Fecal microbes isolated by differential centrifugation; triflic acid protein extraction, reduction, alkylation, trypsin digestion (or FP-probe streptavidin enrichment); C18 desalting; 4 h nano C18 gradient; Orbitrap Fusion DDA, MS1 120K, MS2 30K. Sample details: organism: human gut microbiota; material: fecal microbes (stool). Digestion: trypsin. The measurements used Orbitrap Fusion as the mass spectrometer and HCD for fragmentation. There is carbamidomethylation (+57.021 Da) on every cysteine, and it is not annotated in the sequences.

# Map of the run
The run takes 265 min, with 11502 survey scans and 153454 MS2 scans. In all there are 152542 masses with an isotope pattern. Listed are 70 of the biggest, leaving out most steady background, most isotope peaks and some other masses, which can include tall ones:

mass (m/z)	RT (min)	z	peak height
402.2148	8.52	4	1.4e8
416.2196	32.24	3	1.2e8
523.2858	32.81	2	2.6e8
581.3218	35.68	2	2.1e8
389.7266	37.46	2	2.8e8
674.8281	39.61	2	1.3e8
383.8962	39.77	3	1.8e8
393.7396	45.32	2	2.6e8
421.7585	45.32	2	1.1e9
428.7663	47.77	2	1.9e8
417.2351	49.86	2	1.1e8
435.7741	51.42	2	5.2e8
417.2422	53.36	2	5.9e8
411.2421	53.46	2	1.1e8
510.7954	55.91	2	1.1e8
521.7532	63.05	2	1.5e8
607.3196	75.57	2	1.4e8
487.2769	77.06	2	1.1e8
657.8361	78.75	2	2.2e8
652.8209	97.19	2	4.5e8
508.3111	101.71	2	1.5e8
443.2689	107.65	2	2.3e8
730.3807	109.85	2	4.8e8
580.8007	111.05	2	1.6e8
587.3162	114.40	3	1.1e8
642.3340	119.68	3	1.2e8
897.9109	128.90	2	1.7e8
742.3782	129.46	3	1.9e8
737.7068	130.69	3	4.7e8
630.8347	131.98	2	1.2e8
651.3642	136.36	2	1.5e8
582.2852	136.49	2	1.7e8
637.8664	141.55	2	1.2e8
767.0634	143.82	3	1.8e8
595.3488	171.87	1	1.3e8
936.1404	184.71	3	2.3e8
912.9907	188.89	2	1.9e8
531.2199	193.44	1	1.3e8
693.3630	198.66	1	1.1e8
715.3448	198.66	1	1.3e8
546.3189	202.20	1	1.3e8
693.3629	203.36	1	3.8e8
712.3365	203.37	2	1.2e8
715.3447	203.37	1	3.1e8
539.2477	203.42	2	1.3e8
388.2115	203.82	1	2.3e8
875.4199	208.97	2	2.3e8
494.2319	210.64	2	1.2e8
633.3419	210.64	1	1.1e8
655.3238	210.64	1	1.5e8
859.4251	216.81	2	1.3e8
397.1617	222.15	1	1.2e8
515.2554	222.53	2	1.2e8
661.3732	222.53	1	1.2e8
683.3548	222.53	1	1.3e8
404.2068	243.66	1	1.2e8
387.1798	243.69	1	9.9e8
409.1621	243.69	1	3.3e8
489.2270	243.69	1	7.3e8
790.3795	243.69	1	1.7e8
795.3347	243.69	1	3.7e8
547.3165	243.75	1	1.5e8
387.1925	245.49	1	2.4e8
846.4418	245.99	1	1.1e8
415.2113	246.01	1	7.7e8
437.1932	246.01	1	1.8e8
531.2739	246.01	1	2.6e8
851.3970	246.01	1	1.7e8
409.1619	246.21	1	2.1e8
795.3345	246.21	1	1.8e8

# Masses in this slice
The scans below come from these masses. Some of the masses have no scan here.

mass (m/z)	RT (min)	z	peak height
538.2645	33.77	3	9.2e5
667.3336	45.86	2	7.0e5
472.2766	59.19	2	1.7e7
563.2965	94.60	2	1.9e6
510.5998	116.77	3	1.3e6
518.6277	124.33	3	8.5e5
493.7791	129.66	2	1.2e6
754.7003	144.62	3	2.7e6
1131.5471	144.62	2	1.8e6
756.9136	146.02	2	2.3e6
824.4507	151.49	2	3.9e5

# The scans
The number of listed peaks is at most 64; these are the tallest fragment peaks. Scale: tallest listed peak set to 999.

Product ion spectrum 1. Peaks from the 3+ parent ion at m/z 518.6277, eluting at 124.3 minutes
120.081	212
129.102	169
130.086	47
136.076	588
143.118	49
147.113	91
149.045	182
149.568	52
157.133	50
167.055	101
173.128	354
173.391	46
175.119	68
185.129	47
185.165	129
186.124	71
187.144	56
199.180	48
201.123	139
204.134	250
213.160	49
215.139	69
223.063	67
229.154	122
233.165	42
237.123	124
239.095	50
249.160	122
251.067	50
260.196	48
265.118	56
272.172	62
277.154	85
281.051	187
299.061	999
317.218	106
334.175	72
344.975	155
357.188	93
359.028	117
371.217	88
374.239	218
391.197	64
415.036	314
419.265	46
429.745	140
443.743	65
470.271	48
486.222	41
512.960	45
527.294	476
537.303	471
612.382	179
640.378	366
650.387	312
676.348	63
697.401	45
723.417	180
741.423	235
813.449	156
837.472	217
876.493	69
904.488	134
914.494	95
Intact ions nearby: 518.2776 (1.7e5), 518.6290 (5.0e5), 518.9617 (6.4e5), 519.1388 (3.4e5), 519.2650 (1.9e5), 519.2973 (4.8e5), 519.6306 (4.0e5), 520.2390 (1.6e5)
Peak annotations: {"y(1) +K": 147.11, "y(2) +G": 204.13, "y(3) +I": 317.22, "y(4) +G": 374.24, "y(5) +Y": 537.30, "y(6) +I": 650.39, "y(7) +Y": 813.45, "y(8) +T": 914.49, "b(3) +RAE": 357.19, "b(4) +I": 470.27, "b(5) +G": 527.29, "b(6) +L": 640.38, "b(7) +T": 741.42, "b(7)^2": 371.22, "b(8) +Y": 904.49, "y(1)-H2O": 129.10, "y(1)-NH3": 130.09, "y(2)-H2O": 186.12, "b(7)-H2O": 723.42, "b(8)-H2O^2": 443.74, "a(6)": 612.38, "a(8)": 876.49, "internal LT-CO": 187.14, "internal LT": 215.14, "internal TY-CO": 237.12, "internal YI-CO": 249.16, "internal TY": 265.12, "internal YI": 277.15, "internal IYG": 334.18, "internal YGIG": 391.20, "imm. Y": 136.08}
Match: RAEIGLTYIYGIGK
Reliability: 0.99
Could also be: n/a

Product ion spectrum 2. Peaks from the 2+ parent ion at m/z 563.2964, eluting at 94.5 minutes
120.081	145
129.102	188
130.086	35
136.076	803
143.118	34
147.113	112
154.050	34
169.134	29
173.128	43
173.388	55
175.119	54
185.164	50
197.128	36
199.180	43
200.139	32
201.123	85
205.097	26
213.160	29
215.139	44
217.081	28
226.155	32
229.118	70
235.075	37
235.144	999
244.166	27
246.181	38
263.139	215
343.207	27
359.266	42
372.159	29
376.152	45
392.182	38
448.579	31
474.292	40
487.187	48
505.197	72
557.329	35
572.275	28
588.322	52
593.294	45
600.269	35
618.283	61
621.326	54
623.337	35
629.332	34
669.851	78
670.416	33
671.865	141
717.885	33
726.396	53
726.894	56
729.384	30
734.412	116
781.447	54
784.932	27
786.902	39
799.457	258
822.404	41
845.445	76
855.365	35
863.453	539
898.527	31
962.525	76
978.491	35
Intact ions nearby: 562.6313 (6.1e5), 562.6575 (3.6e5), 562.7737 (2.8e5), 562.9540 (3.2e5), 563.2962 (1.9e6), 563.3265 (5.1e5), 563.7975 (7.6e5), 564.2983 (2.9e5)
Peak annotations: {"y(1) +K": 147.11, "y(2) +V": 246.18, "y(3) +I": 359.27, "y(4) +D": 474.29, "y(5) +M(+15.99)": 621.33, "y(6) +I": 734.41, "y(7) +E": 863.45, "y(8) +V": 962.53, "b(2) +YV": 263.14, "b(3) +E": 392.18, "y(1)-H2O": 129.10, "y(1)-NH3": 130.09, "y(5)-CH4SO": 557.33, "y(6)-CH4SO": 670.42, "y(7)-CH4SO": 799.46, "y(7)-H2O": 845.45, "y(8)-CH4SO": 898.53, "a(2)": 235.14, "internal IV-CO": 185.16, "internal VE-CO": 201.12, "internal IV": 213.16, "internal VE": 229.12, "internal IM(+15.99)D": 376.15, "internal EIM(+15.99)D": 505.20, "imm. Y": 136.08}
Match: YVEIM(+15.99)DIVK
Reliability: 0.99
Could also be: n/a

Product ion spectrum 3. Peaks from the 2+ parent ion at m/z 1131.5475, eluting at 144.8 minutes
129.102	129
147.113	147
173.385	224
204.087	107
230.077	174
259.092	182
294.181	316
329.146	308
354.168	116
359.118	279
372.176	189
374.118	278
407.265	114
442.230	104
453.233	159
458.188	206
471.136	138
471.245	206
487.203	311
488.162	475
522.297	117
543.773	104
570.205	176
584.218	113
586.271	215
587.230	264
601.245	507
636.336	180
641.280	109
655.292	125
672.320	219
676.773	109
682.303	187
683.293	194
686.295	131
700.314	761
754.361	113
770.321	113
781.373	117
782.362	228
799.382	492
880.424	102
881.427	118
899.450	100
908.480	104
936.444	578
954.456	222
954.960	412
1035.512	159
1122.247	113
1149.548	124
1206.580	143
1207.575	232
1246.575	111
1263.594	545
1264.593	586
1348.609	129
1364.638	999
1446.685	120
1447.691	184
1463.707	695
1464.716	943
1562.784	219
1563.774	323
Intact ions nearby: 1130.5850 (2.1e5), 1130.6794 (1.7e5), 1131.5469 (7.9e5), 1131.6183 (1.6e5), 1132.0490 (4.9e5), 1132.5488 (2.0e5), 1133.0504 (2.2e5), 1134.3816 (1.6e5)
Peak annotations: {"y(1) +K": 147.11, "y(2) +F": 294.18, "y(3) +I": 407.27, "y(4) +D": 522.30, "y(5) +N": 636.34, "y(8) +GNE": 936.44, "y(9) +V": 1035.51, "y(10) +N": 1149.55, "y(11) +G": 1206.58, "y(12) +G": 1263.59, "y(13) +T": 1364.64, "y(14) +V": 1463.71, "y(15) +V": 1562.78, "b(3) +VND": 329.15, "b(4) +E": 458.19, "b(5) +E": 587.23, "b(6) +L": 700.31, "b(7) +V": 799.38, "y(1)-H2O": 129.10, "y(12)-NH3": 1246.58, "y(14)-NH3": 1446.69, "b(5)-NH3": 570.21, "b(6)-H2O": 682.30, "b(6)-NH3": 683.29, "b(7)-H2O": 781.37, "b(7)-NH3": 782.36, "b(8)-NH3": 881.43, "a(6)": 672.32, "internal ND": 230.08, "internal EE": 259.09, "internal EEL-H2O": 354.17, "internal NDE": 359.12, "internal EEL": 372.18, "internal DEE": 374.12, "internal EELV": 471.25, "internal DEEL": 487.20, "internal NDEE": 488.16, "y(12) iso1": 1264.59, "y(14)-NH3 iso1": 1447.69, "y(14) iso1": 1464.72, "y(15) iso1": 1563.77}
Match: VNDEELVVTGGNVGNENDIFK
Reliability: 0.99
Could also be: n/a

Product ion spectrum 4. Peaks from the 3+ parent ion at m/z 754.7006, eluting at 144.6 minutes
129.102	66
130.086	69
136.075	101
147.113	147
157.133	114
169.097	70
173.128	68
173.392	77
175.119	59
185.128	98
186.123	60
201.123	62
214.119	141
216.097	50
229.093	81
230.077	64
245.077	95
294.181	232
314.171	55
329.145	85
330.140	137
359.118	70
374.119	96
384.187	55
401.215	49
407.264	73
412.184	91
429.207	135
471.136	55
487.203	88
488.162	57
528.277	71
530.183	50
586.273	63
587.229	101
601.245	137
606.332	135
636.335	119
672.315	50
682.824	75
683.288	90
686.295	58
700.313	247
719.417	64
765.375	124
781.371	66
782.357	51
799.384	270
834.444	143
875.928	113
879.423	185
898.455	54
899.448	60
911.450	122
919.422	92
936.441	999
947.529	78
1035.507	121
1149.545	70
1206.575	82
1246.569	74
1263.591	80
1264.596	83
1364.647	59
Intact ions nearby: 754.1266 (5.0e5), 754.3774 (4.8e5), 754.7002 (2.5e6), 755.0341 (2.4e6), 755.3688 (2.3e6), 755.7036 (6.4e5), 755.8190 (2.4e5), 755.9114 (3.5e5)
Same neutral mass as scan 3, in a different charge state and at about the same time. Recurring here: that scan's y(3), y(5), y(8), y(9), y(10), y(11), y(12) and y(13).
Peak annotations: {"y(1) +K": 147.11, "y(2) +F": 294.18, "y(3) +I": 407.26, "y(5) +ND": 636.34, "y(6) +E": 765.38, "y(7) +N": 879.42, "y(8) +G": 936.44, "y(9) +V": 1035.51, "y(10) +N": 1149.55, "y(11) +G": 1206.58, "y(12) +G": 1263.59, "y(13) +T": 1364.65, "y(13)^2": 682.82, "b(2) +VN": 214.12, "b(3) +D": 329.15, "b(5) +EE": 587.23, "b(6) +L": 700.31, "b(7) +V": 799.38, "b(8) +V": 898.46, "y(1)-H2O": 129.10, "y(1)-NH3": 130.09, "y(8)-NH3": 919.42, "y(12)-NH3": 1246.57, "b(6)-NH3": 683.29, "b(7)-H2O": 781.37, "b(7)-NH3": 782.36, "a(2)": 186.12, "a(6)": 672.32, "internal VT-CO": 173.13, "internal VT": 201.12, "internal TGG": 216.10, "internal GGN": 229.09, "internal ND": 230.08, "internal DE": 245.08, "internal TGGN": 330.14, "internal NDE": 359.12, "internal DEE": 374.12, "internal DEEL": 487.20, "internal NDEE": 488.16, "y(12) iso1": 1264.60}
Match: VNDEELVVTGGNVGNENDIFK
Reliability: 0.99
Could also be: n/a

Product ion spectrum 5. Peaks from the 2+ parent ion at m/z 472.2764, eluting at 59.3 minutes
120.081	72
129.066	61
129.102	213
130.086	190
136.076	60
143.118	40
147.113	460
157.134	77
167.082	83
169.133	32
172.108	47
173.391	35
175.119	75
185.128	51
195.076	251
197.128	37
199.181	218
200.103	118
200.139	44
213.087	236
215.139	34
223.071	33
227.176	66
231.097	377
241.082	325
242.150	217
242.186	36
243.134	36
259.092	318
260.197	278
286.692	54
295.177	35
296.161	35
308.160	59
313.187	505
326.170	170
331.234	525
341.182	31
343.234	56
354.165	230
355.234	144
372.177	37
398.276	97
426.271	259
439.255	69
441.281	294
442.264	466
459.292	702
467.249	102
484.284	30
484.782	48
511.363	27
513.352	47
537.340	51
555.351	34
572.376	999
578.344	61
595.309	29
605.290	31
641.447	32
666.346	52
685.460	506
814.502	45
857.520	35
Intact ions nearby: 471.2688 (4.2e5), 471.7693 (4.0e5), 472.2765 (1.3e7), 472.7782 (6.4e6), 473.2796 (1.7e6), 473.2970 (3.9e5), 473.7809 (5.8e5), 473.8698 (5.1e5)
Peak annotations: {"y(1) +K": 147.11, "y(2) +I": 260.20, "y(3) +A": 331.23, "y(4) +Q": 459.29, "y(5) +I": 572.38, "y(5)^2": 286.69, "y(6) +I": 685.46, "y(6)^2": 343.23, "y(7) +E": 814.50, "b(2) +EE": 259.09, "b(3) +I": 372.18, "y(1)-H2O": 129.10, "y(1)-NH3": 130.09, "y(2)-H2O": 242.19, "y(4)-H2O": 441.28, "y(4)-NH3": 442.26, "y(5)-NH3": 555.35, "b(2)-H2O": 241.08, "b(3)-H2O": 354.17, "b(4)-H2O": 467.25, "b(5)-H2O": 595.31, "b(6)-H2O": 666.35, "a(2)": 231.10, "internal AI-CO": 157.13, "internal QA-CO": 172.11, "internal AI": 185.13, "internal II-CO": 199.18, "internal QA": 200.10, "internal EI-CO": 215.14, "internal II": 227.18, "internal IQ": 242.15, "internal EI": 243.13, "internal IQA": 313.19, "internal IIQ": 355.23, "internal IIQA": 426.27}
Match: EEIIQAIK
Reliability: 0.99
Could also be: n/a

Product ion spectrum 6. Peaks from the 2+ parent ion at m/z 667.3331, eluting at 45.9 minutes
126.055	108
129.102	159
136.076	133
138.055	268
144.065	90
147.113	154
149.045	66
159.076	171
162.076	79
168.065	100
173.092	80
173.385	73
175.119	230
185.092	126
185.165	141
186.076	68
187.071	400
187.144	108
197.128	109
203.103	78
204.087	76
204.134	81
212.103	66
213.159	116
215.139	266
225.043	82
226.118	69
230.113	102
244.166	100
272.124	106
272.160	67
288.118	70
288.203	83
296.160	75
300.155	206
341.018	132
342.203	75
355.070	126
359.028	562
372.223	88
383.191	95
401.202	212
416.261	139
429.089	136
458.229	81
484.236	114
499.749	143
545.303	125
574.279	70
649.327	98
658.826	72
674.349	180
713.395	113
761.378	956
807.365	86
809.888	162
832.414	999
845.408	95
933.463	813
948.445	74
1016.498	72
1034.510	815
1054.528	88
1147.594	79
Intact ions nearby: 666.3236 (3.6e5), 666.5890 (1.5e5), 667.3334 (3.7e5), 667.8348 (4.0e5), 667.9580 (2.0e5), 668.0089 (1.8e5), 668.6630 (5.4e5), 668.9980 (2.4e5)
Peak annotations: {"y(1) +R": 175.12, "y(2) +I": 288.20, "y(3) +Q": 416.26, "y(4) +E": 545.30, "y(5) +E": 674.35, "y(6) +S": 761.38, "y(7) +A": 832.41, "y(8) +T": 933.46, "y(9) +T": 1034.51, "y(10) +I": 1147.59, "b(2) +GE": 187.07, "b(3) +I": 300.16, "b(4) +T": 401.20, "y(8)-H2O^2": 458.23, "y(9)-H2O": 1016.50, "b(4)-H2O": 383.19, "b(5)-H2O": 484.24, "a(2)": 159.08, "a(3)": 272.16, "internal TA": 173.09, "internal TT-H2O": 185.09, "internal IT-CO": 187.14, "internal IT-H2O": 197.13, "internal TT": 203.10, "internal IT": 215.14, "internal ASE": 288.12}
Match: GEITTASEEQIR
Reliability: 0.99
Could also be: n/a

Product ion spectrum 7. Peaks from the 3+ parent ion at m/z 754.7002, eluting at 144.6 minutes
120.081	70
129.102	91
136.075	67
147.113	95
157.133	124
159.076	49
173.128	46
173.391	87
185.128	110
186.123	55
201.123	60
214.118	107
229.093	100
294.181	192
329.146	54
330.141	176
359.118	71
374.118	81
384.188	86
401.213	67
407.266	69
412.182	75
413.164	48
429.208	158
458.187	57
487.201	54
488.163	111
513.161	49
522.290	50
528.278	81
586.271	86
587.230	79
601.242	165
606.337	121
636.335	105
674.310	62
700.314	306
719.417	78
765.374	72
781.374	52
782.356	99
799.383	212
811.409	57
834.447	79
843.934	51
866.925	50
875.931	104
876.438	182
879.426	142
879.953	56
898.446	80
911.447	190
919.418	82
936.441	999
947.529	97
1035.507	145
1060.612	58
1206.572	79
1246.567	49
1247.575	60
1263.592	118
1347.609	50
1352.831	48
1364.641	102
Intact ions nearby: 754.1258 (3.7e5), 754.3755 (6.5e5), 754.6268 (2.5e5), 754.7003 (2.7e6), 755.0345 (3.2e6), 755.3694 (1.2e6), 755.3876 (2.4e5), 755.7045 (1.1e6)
The same precursor as scan 4 and at about the same time. Shared peaks include that scan's y(5), y(6), y(7), y(8), y(9), y(11), y(12) and y(13).
Peak annotations: {"y(1) +K": 147.11, "y(2) +F": 294.18, "y(3) +I": 407.27, "y(4) +D": 522.29, "y(5) +N": 636.34, "y(6) +E": 765.37, "y(7) +N": 879.43, "y(8) +G": 936.44, "y(9) +V": 1035.51, "y(11) +GN": 1206.57, "y(12) +G": 1263.59, "y(13) +T": 1364.64, "b(2) +VN": 214.12, "b(3) +D": 329.15, "b(4) +E": 458.19, "b(5) +E": 587.23, "b(6) +L": 700.31, "b(7) +V": 799.38, "b(8) +V": 898.45, "y(1)-H2O": 129.10, "y(8)-NH3": 919.42, "y(12)-NH3": 1246.57, "y(13)-NH3": 1347.61, "y(13)-NH3^2": 674.31, "b(7)-H2O": 781.37, "b(7)-NH3": 782.36, "a(2)": 186.12, "internal TG": 159.08, "internal VT-CO": 173.13, "internal VT": 201.12, "internal GGN": 229.09, "internal TGGN": 330.14, "internal NDE": 359.12, "internal DEE": 374.12, "internal DEEL": 487.20, "internal NDEE": 488.16, "imm. F": 120.08, "y(12)-NH3 iso1": 1247.58}
Match: VNDEELVVTGGNVGNENDIFK
Reliability: 0.99
Could also be: n/a

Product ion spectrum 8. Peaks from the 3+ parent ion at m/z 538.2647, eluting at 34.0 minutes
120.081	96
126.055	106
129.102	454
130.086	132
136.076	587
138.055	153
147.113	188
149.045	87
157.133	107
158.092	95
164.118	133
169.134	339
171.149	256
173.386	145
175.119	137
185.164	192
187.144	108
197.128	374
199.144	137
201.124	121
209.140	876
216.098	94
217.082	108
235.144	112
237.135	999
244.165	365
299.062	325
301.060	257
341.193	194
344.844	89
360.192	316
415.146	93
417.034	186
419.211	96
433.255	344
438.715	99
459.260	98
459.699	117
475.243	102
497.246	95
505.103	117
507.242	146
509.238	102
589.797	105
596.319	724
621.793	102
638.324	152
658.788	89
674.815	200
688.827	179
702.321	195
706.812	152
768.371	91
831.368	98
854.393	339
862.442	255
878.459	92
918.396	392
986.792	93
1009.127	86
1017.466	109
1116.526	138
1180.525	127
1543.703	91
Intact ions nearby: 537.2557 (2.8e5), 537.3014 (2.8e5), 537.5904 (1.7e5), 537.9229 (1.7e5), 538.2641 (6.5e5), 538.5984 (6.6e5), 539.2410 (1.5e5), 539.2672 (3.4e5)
Peak annotations: {"y(1) +K": 147.11, "y(3) +GH": 341.19, "y(6) +DM(+15.99)V": 702.32, "y(7) +E": 831.37, "y(8) +S": 918.40, "y(8)^2": 459.70, "y(9) +V": 1017.47, "y(9)^2": 509.24, "y(10) +Y": 1180.53, "y(12)^2 +PV": 688.83, "b(2) +HV": 237.14, "b(4) +PV": 433.26, "b(5) +Y": 596.32, "y(1)-H2O": 129.10, "y(1)-NH3": 130.09, "y(6)-CH4SO": 638.32, "y(10)-CH4SO": 1116.53, "a(2)": 209.14, "internal VP-CO": 169.13, "internal VP": 197.13, "internal SE": 217.08, "internal PVY": 360.19, "internal VPVY": 459.26, "imm. Y": 136.08}
Match: HVPVYVSEDM(+15.99)VGHK
Reliability: 0.99
Could also be: n/a

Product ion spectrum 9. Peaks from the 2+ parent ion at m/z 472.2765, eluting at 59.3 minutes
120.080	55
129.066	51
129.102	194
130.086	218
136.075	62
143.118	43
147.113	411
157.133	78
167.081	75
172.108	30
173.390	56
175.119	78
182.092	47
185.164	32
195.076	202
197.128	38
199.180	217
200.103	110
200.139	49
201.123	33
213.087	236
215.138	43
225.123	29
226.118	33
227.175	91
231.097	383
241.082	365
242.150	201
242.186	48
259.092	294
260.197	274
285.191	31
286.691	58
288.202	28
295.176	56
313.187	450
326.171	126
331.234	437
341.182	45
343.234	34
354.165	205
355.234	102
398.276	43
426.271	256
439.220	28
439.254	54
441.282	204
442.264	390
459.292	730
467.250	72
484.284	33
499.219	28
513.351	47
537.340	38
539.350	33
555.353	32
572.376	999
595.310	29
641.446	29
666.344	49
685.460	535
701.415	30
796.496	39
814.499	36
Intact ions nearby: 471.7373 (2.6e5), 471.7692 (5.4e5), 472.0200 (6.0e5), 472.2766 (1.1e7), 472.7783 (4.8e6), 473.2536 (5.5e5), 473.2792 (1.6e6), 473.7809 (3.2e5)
The same precursor as scan 5 and at about the same time. Shared peaks include scan 5's y(2), y(3), y(4), y(5), y(5)^2, y(6), y(6)^2 and y(7).
Peak annotations: {"y(1) +K": 147.11, "y(2) +I": 260.20, "y(3) +A": 331.23, "y(4) +Q": 459.29, "y(5) +I": 572.38, "y(5)^2": 286.69, "y(6) +I": 685.46, "y(6)^2": 343.23, "y(7) +E": 814.50, "b(2) +EE": 259.09, "y(1)-H2O": 129.10, "y(1)-NH3": 130.09, "y(2)-H2O": 242.19, "y(4)-H2O": 441.28, "y(4)-NH3": 442.26, "y(5)-NH3": 555.35, "y(7)-H2O": 796.50, "b(2)-H2O": 241.08, "b(3)-H2O": 354.17, "b(4)-H2O": 467.25, "b(5)-H2O": 595.31, "b(6)-H2O": 666.34, "a(2)": 231.10, "internal QA-CO": 172.11, "internal II-CO": 199.18, "internal QA": 200.10, "internal II": 227.18, "internal IQ": 242.15, "internal IQA": 313.19, "internal IIQ": 355.23, "internal IIQA": 426.27}
Match: EEIIQAIK
Reliability: 0.99
Could also be: n/a

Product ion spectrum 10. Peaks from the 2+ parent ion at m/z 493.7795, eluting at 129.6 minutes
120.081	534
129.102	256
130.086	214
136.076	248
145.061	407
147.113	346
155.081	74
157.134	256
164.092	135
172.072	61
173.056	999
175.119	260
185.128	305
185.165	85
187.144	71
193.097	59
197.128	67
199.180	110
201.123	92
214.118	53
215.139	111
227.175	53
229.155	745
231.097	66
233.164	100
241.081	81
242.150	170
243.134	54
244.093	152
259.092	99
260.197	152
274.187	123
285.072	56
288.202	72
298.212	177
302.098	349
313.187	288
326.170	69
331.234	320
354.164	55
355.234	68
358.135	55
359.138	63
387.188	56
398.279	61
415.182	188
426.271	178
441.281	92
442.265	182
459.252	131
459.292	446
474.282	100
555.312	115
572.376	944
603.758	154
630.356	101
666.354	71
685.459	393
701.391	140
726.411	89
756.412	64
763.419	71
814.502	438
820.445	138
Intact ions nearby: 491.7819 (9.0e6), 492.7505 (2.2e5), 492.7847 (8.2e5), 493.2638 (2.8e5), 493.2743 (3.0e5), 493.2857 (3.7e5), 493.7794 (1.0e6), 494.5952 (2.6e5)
Compared with scan 9, the neutral mass is about 43.01 Da heavier. The peaks in common include that scan's y(1), y(2), y(3), y(4), y(5), y(6) and y(7). Shifted by that mass: scan 9's b(2) to 302.10.
Peak annotations: {"y(1) +K": 147.11, "y(2) +I": 260.20, "y(3) +A": 331.23, "y(4) +Q": 459.29, "y(5) +I": 572.38, "y(6) +I": 685.46, "y(7) +E": 814.50, "b(1) +(+43.01)-E": 173.06, "b(2) +E": 302.10, "b(3) +I": 415.18, "y(1)-H2O": 129.10, "y(1)-NH3": 130.09, "y(4)-H2O": 441.28, "y(4)-NH3": 442.27, "a(1)": 145.06, "a(3)": 387.19, "internal AI-CO": 157.13, "internal AI": 185.13, "internal II-CO": 199.18, "internal EI-CO": 215.14, "internal II": 227.18, "internal IQ": 242.15, "internal EI": 243.13, "internal IQA": 313.19, "internal IIQ": 355.23, "internal IIQA": 426.27}
Match: (+43.01)-EEIIQAIK
Reliability: 0.90
Could also be: n/a

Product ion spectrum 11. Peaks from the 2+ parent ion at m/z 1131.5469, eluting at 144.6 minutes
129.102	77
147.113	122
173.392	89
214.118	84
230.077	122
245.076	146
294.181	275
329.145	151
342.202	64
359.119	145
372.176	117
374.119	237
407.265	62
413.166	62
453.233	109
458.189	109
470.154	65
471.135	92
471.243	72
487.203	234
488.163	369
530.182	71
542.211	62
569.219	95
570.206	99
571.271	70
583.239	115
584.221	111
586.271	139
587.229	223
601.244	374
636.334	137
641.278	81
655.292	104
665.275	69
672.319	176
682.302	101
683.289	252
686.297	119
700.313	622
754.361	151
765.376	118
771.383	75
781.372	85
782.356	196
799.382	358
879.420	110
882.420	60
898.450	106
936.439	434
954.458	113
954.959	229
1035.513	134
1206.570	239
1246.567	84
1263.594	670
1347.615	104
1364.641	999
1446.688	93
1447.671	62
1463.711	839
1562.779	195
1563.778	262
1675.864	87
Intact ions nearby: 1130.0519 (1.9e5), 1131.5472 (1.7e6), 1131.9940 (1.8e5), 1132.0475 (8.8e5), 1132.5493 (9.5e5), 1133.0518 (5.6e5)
Same neutral mass as scan 7, at another charge and at about the same time. Recurring here: that scan's y(5), y(6), y(7), y(8), y(9), y(11), y(12) and y(13).
Peak annotations: {"y(1) +K": 147.11, "y(2) +F": 294.18, "y(3) +I": 407.27, "y(5) +ND": 636.33, "y(6) +E": 765.38, "y(7) +N": 879.42, "y(8) +G": 936.44, "y(9) +V": 1035.51, "y(11) +GN": 1206.57, "y(12) +G": 1263.59, "y(13) +T": 1364.64, "y(14) +V": 1463.71, "y(15) +V": 1562.78, "y(16) +L": 1675.86, "b(2) +VN": 214.12, "b(3) +D": 329.15, "b(4) +E": 458.19, "b(5) +E": 587.23, "b(6) +L": 700.31, "b(7) +V": 799.38, "b(8) +V": 898.45, "y(1)-H2O": 129.10, "y(12)-NH3": 1246.57, "y(13)-NH3": 1347.62, "y(14)-NH3": 1446.69, "b(5)-H2O": 569.22, "b(5)-NH3": 570.21, "b(6)-H2O": 682.30, "b(6)-NH3": 683.29, "b(7)-H2O": 781.37, "b(7)-NH3": 782.36, "a(6)": 672.32, "a(7)": 771.38, "internal ND": 230.08, "internal DE": 245.08, "internal ELV": 342.20, "internal NDE": 359.12, "internal EEL": 372.18, "internal DEE": 374.12, "internal EELV": 471.24, "internal DEEL": 487.20, "internal NDEE": 488.16, "y(15) iso1": 1563.78}
Match: VNDEELVVTGGNVGNENDIFK
Reliability: 0.99
Could also be: n/a

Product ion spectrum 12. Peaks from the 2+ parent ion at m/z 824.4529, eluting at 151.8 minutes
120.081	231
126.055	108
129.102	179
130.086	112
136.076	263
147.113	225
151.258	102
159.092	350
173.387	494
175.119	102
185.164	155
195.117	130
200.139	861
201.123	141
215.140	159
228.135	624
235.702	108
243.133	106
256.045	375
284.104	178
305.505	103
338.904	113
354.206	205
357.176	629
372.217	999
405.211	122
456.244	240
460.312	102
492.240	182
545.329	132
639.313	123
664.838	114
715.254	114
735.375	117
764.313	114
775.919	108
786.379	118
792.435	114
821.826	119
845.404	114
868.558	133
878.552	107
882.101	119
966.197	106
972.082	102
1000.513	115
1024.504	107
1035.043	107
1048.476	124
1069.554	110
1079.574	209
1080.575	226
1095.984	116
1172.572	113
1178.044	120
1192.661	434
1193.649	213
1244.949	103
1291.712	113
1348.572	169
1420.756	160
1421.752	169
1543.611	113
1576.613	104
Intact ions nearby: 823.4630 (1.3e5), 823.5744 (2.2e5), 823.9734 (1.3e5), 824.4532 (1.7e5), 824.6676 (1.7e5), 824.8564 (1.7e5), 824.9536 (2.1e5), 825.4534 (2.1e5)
Peak annotations: no ion series assigned
Match: no confident match

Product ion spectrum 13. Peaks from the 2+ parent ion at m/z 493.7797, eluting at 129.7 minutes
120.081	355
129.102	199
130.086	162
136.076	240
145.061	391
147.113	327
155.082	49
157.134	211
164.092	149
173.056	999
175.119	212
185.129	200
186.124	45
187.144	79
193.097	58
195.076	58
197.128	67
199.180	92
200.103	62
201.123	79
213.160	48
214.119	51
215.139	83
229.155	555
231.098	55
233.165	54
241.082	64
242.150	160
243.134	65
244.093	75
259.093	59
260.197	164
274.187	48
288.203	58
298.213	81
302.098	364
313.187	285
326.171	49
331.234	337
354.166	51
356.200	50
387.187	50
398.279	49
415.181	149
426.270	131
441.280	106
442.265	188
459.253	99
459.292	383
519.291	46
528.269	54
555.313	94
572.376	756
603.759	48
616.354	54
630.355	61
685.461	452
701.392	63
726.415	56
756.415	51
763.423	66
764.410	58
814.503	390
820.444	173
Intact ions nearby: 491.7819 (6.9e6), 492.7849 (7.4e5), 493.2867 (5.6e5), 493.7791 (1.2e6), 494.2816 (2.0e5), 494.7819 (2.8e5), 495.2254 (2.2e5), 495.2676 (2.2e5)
The same precursor as scan 10 and at about the same time. Recurring here: that scan's b(3), y(1), y(2), y(3), y(4), y(5), y(6) and y(7).
Peak annotations: {"y(1) +K": 147.11, "y(2) +I": 260.20, "y(3) +A": 331.23, "y(4) +Q": 459.29, "y(5) +I": 572.38, "y(6) +I": 685.46, "y(7) +E": 814.50, "b(1) +(+43.01)-E": 173.06, "b(2) +E": 302.10, "b(3) +I": 415.18, "b(4) +I": 528.27, "y(1)-H2O": 129.10, "y(1)-NH3": 130.09, "y(4)-H2O": 441.28, "y(4)-NH3": 442.27, "a(1)": 145.06, "a(3)": 387.19, "internal AI-CO": 157.13, "internal AI": 185.13, "internal QA": 200.10, "internal EI-CO": 215.14, "internal IQ": 242.15, "internal EI": 243.13, "internal IQA": 313.19, "internal IIQA": 426.27}
Match: (+43.01)-EEIIQAIK
Reliability: 0.90
Could also be: n/a

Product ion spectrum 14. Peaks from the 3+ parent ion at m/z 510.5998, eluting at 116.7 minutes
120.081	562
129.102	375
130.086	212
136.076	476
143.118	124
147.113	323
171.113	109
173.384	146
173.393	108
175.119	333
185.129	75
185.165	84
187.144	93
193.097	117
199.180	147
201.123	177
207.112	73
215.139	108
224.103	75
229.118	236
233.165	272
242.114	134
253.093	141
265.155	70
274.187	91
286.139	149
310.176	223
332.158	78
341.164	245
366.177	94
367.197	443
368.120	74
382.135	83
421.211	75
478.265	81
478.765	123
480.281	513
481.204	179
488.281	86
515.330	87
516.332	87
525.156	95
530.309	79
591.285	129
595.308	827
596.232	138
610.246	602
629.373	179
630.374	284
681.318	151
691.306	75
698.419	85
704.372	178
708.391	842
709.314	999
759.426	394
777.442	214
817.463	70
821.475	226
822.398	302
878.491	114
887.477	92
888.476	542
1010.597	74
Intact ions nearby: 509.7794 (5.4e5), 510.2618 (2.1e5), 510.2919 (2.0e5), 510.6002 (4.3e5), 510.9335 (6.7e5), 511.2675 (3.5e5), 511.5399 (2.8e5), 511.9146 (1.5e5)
Peak annotations: {"y(1) +K": 147.11, "y(2) +Y": 310.18, "y(3) +G": 367.20, "y(4) +I": 480.28, "y(5) +D": 595.31, "y(6) +L": 708.39, "y(7) +L": 821.48, "b(2) +ID": 229.12, "b(3) +H": 366.18, "b(4) +D": 481.20, "b(5) +E": 610.25, "b(6) +V": 709.31, "b(7) +L": 822.40, "y(1)-H2O": 129.10, "y(1)-NH3": 130.09, "b(6)-H2O": 691.31, "a(2)": 201.12, "a(6)": 681.32, "internal IG-CO": 143.12, "internal IG": 171.11, "internal DH": 253.09, "internal DIG": 286.14, "internal DHD": 368.12, "internal HDE": 382.14, "imm. Y": 136.08}
Match: IDHDEVLLDIGYK
Reliability: 0.99
Could also be: n/a

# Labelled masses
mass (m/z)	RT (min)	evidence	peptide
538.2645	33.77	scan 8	HVPVYVSEDM(+15.99)VGHK
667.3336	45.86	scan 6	GEITTASEEQIR
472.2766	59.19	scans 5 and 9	EEIIQAIK
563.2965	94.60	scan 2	YVEIM(+15.99)DIVK
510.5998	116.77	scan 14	IDHDEVLLDIGYK
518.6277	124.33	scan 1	RAEIGLTYIYGIGK
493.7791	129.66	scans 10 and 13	(+43.01)-EEIIQAIK
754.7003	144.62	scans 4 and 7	VNDEELVVTGGNVGNENDIFK
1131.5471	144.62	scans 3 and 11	VNDEELVVTGGNVGNENDIFK
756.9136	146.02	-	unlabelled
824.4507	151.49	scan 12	unlabelled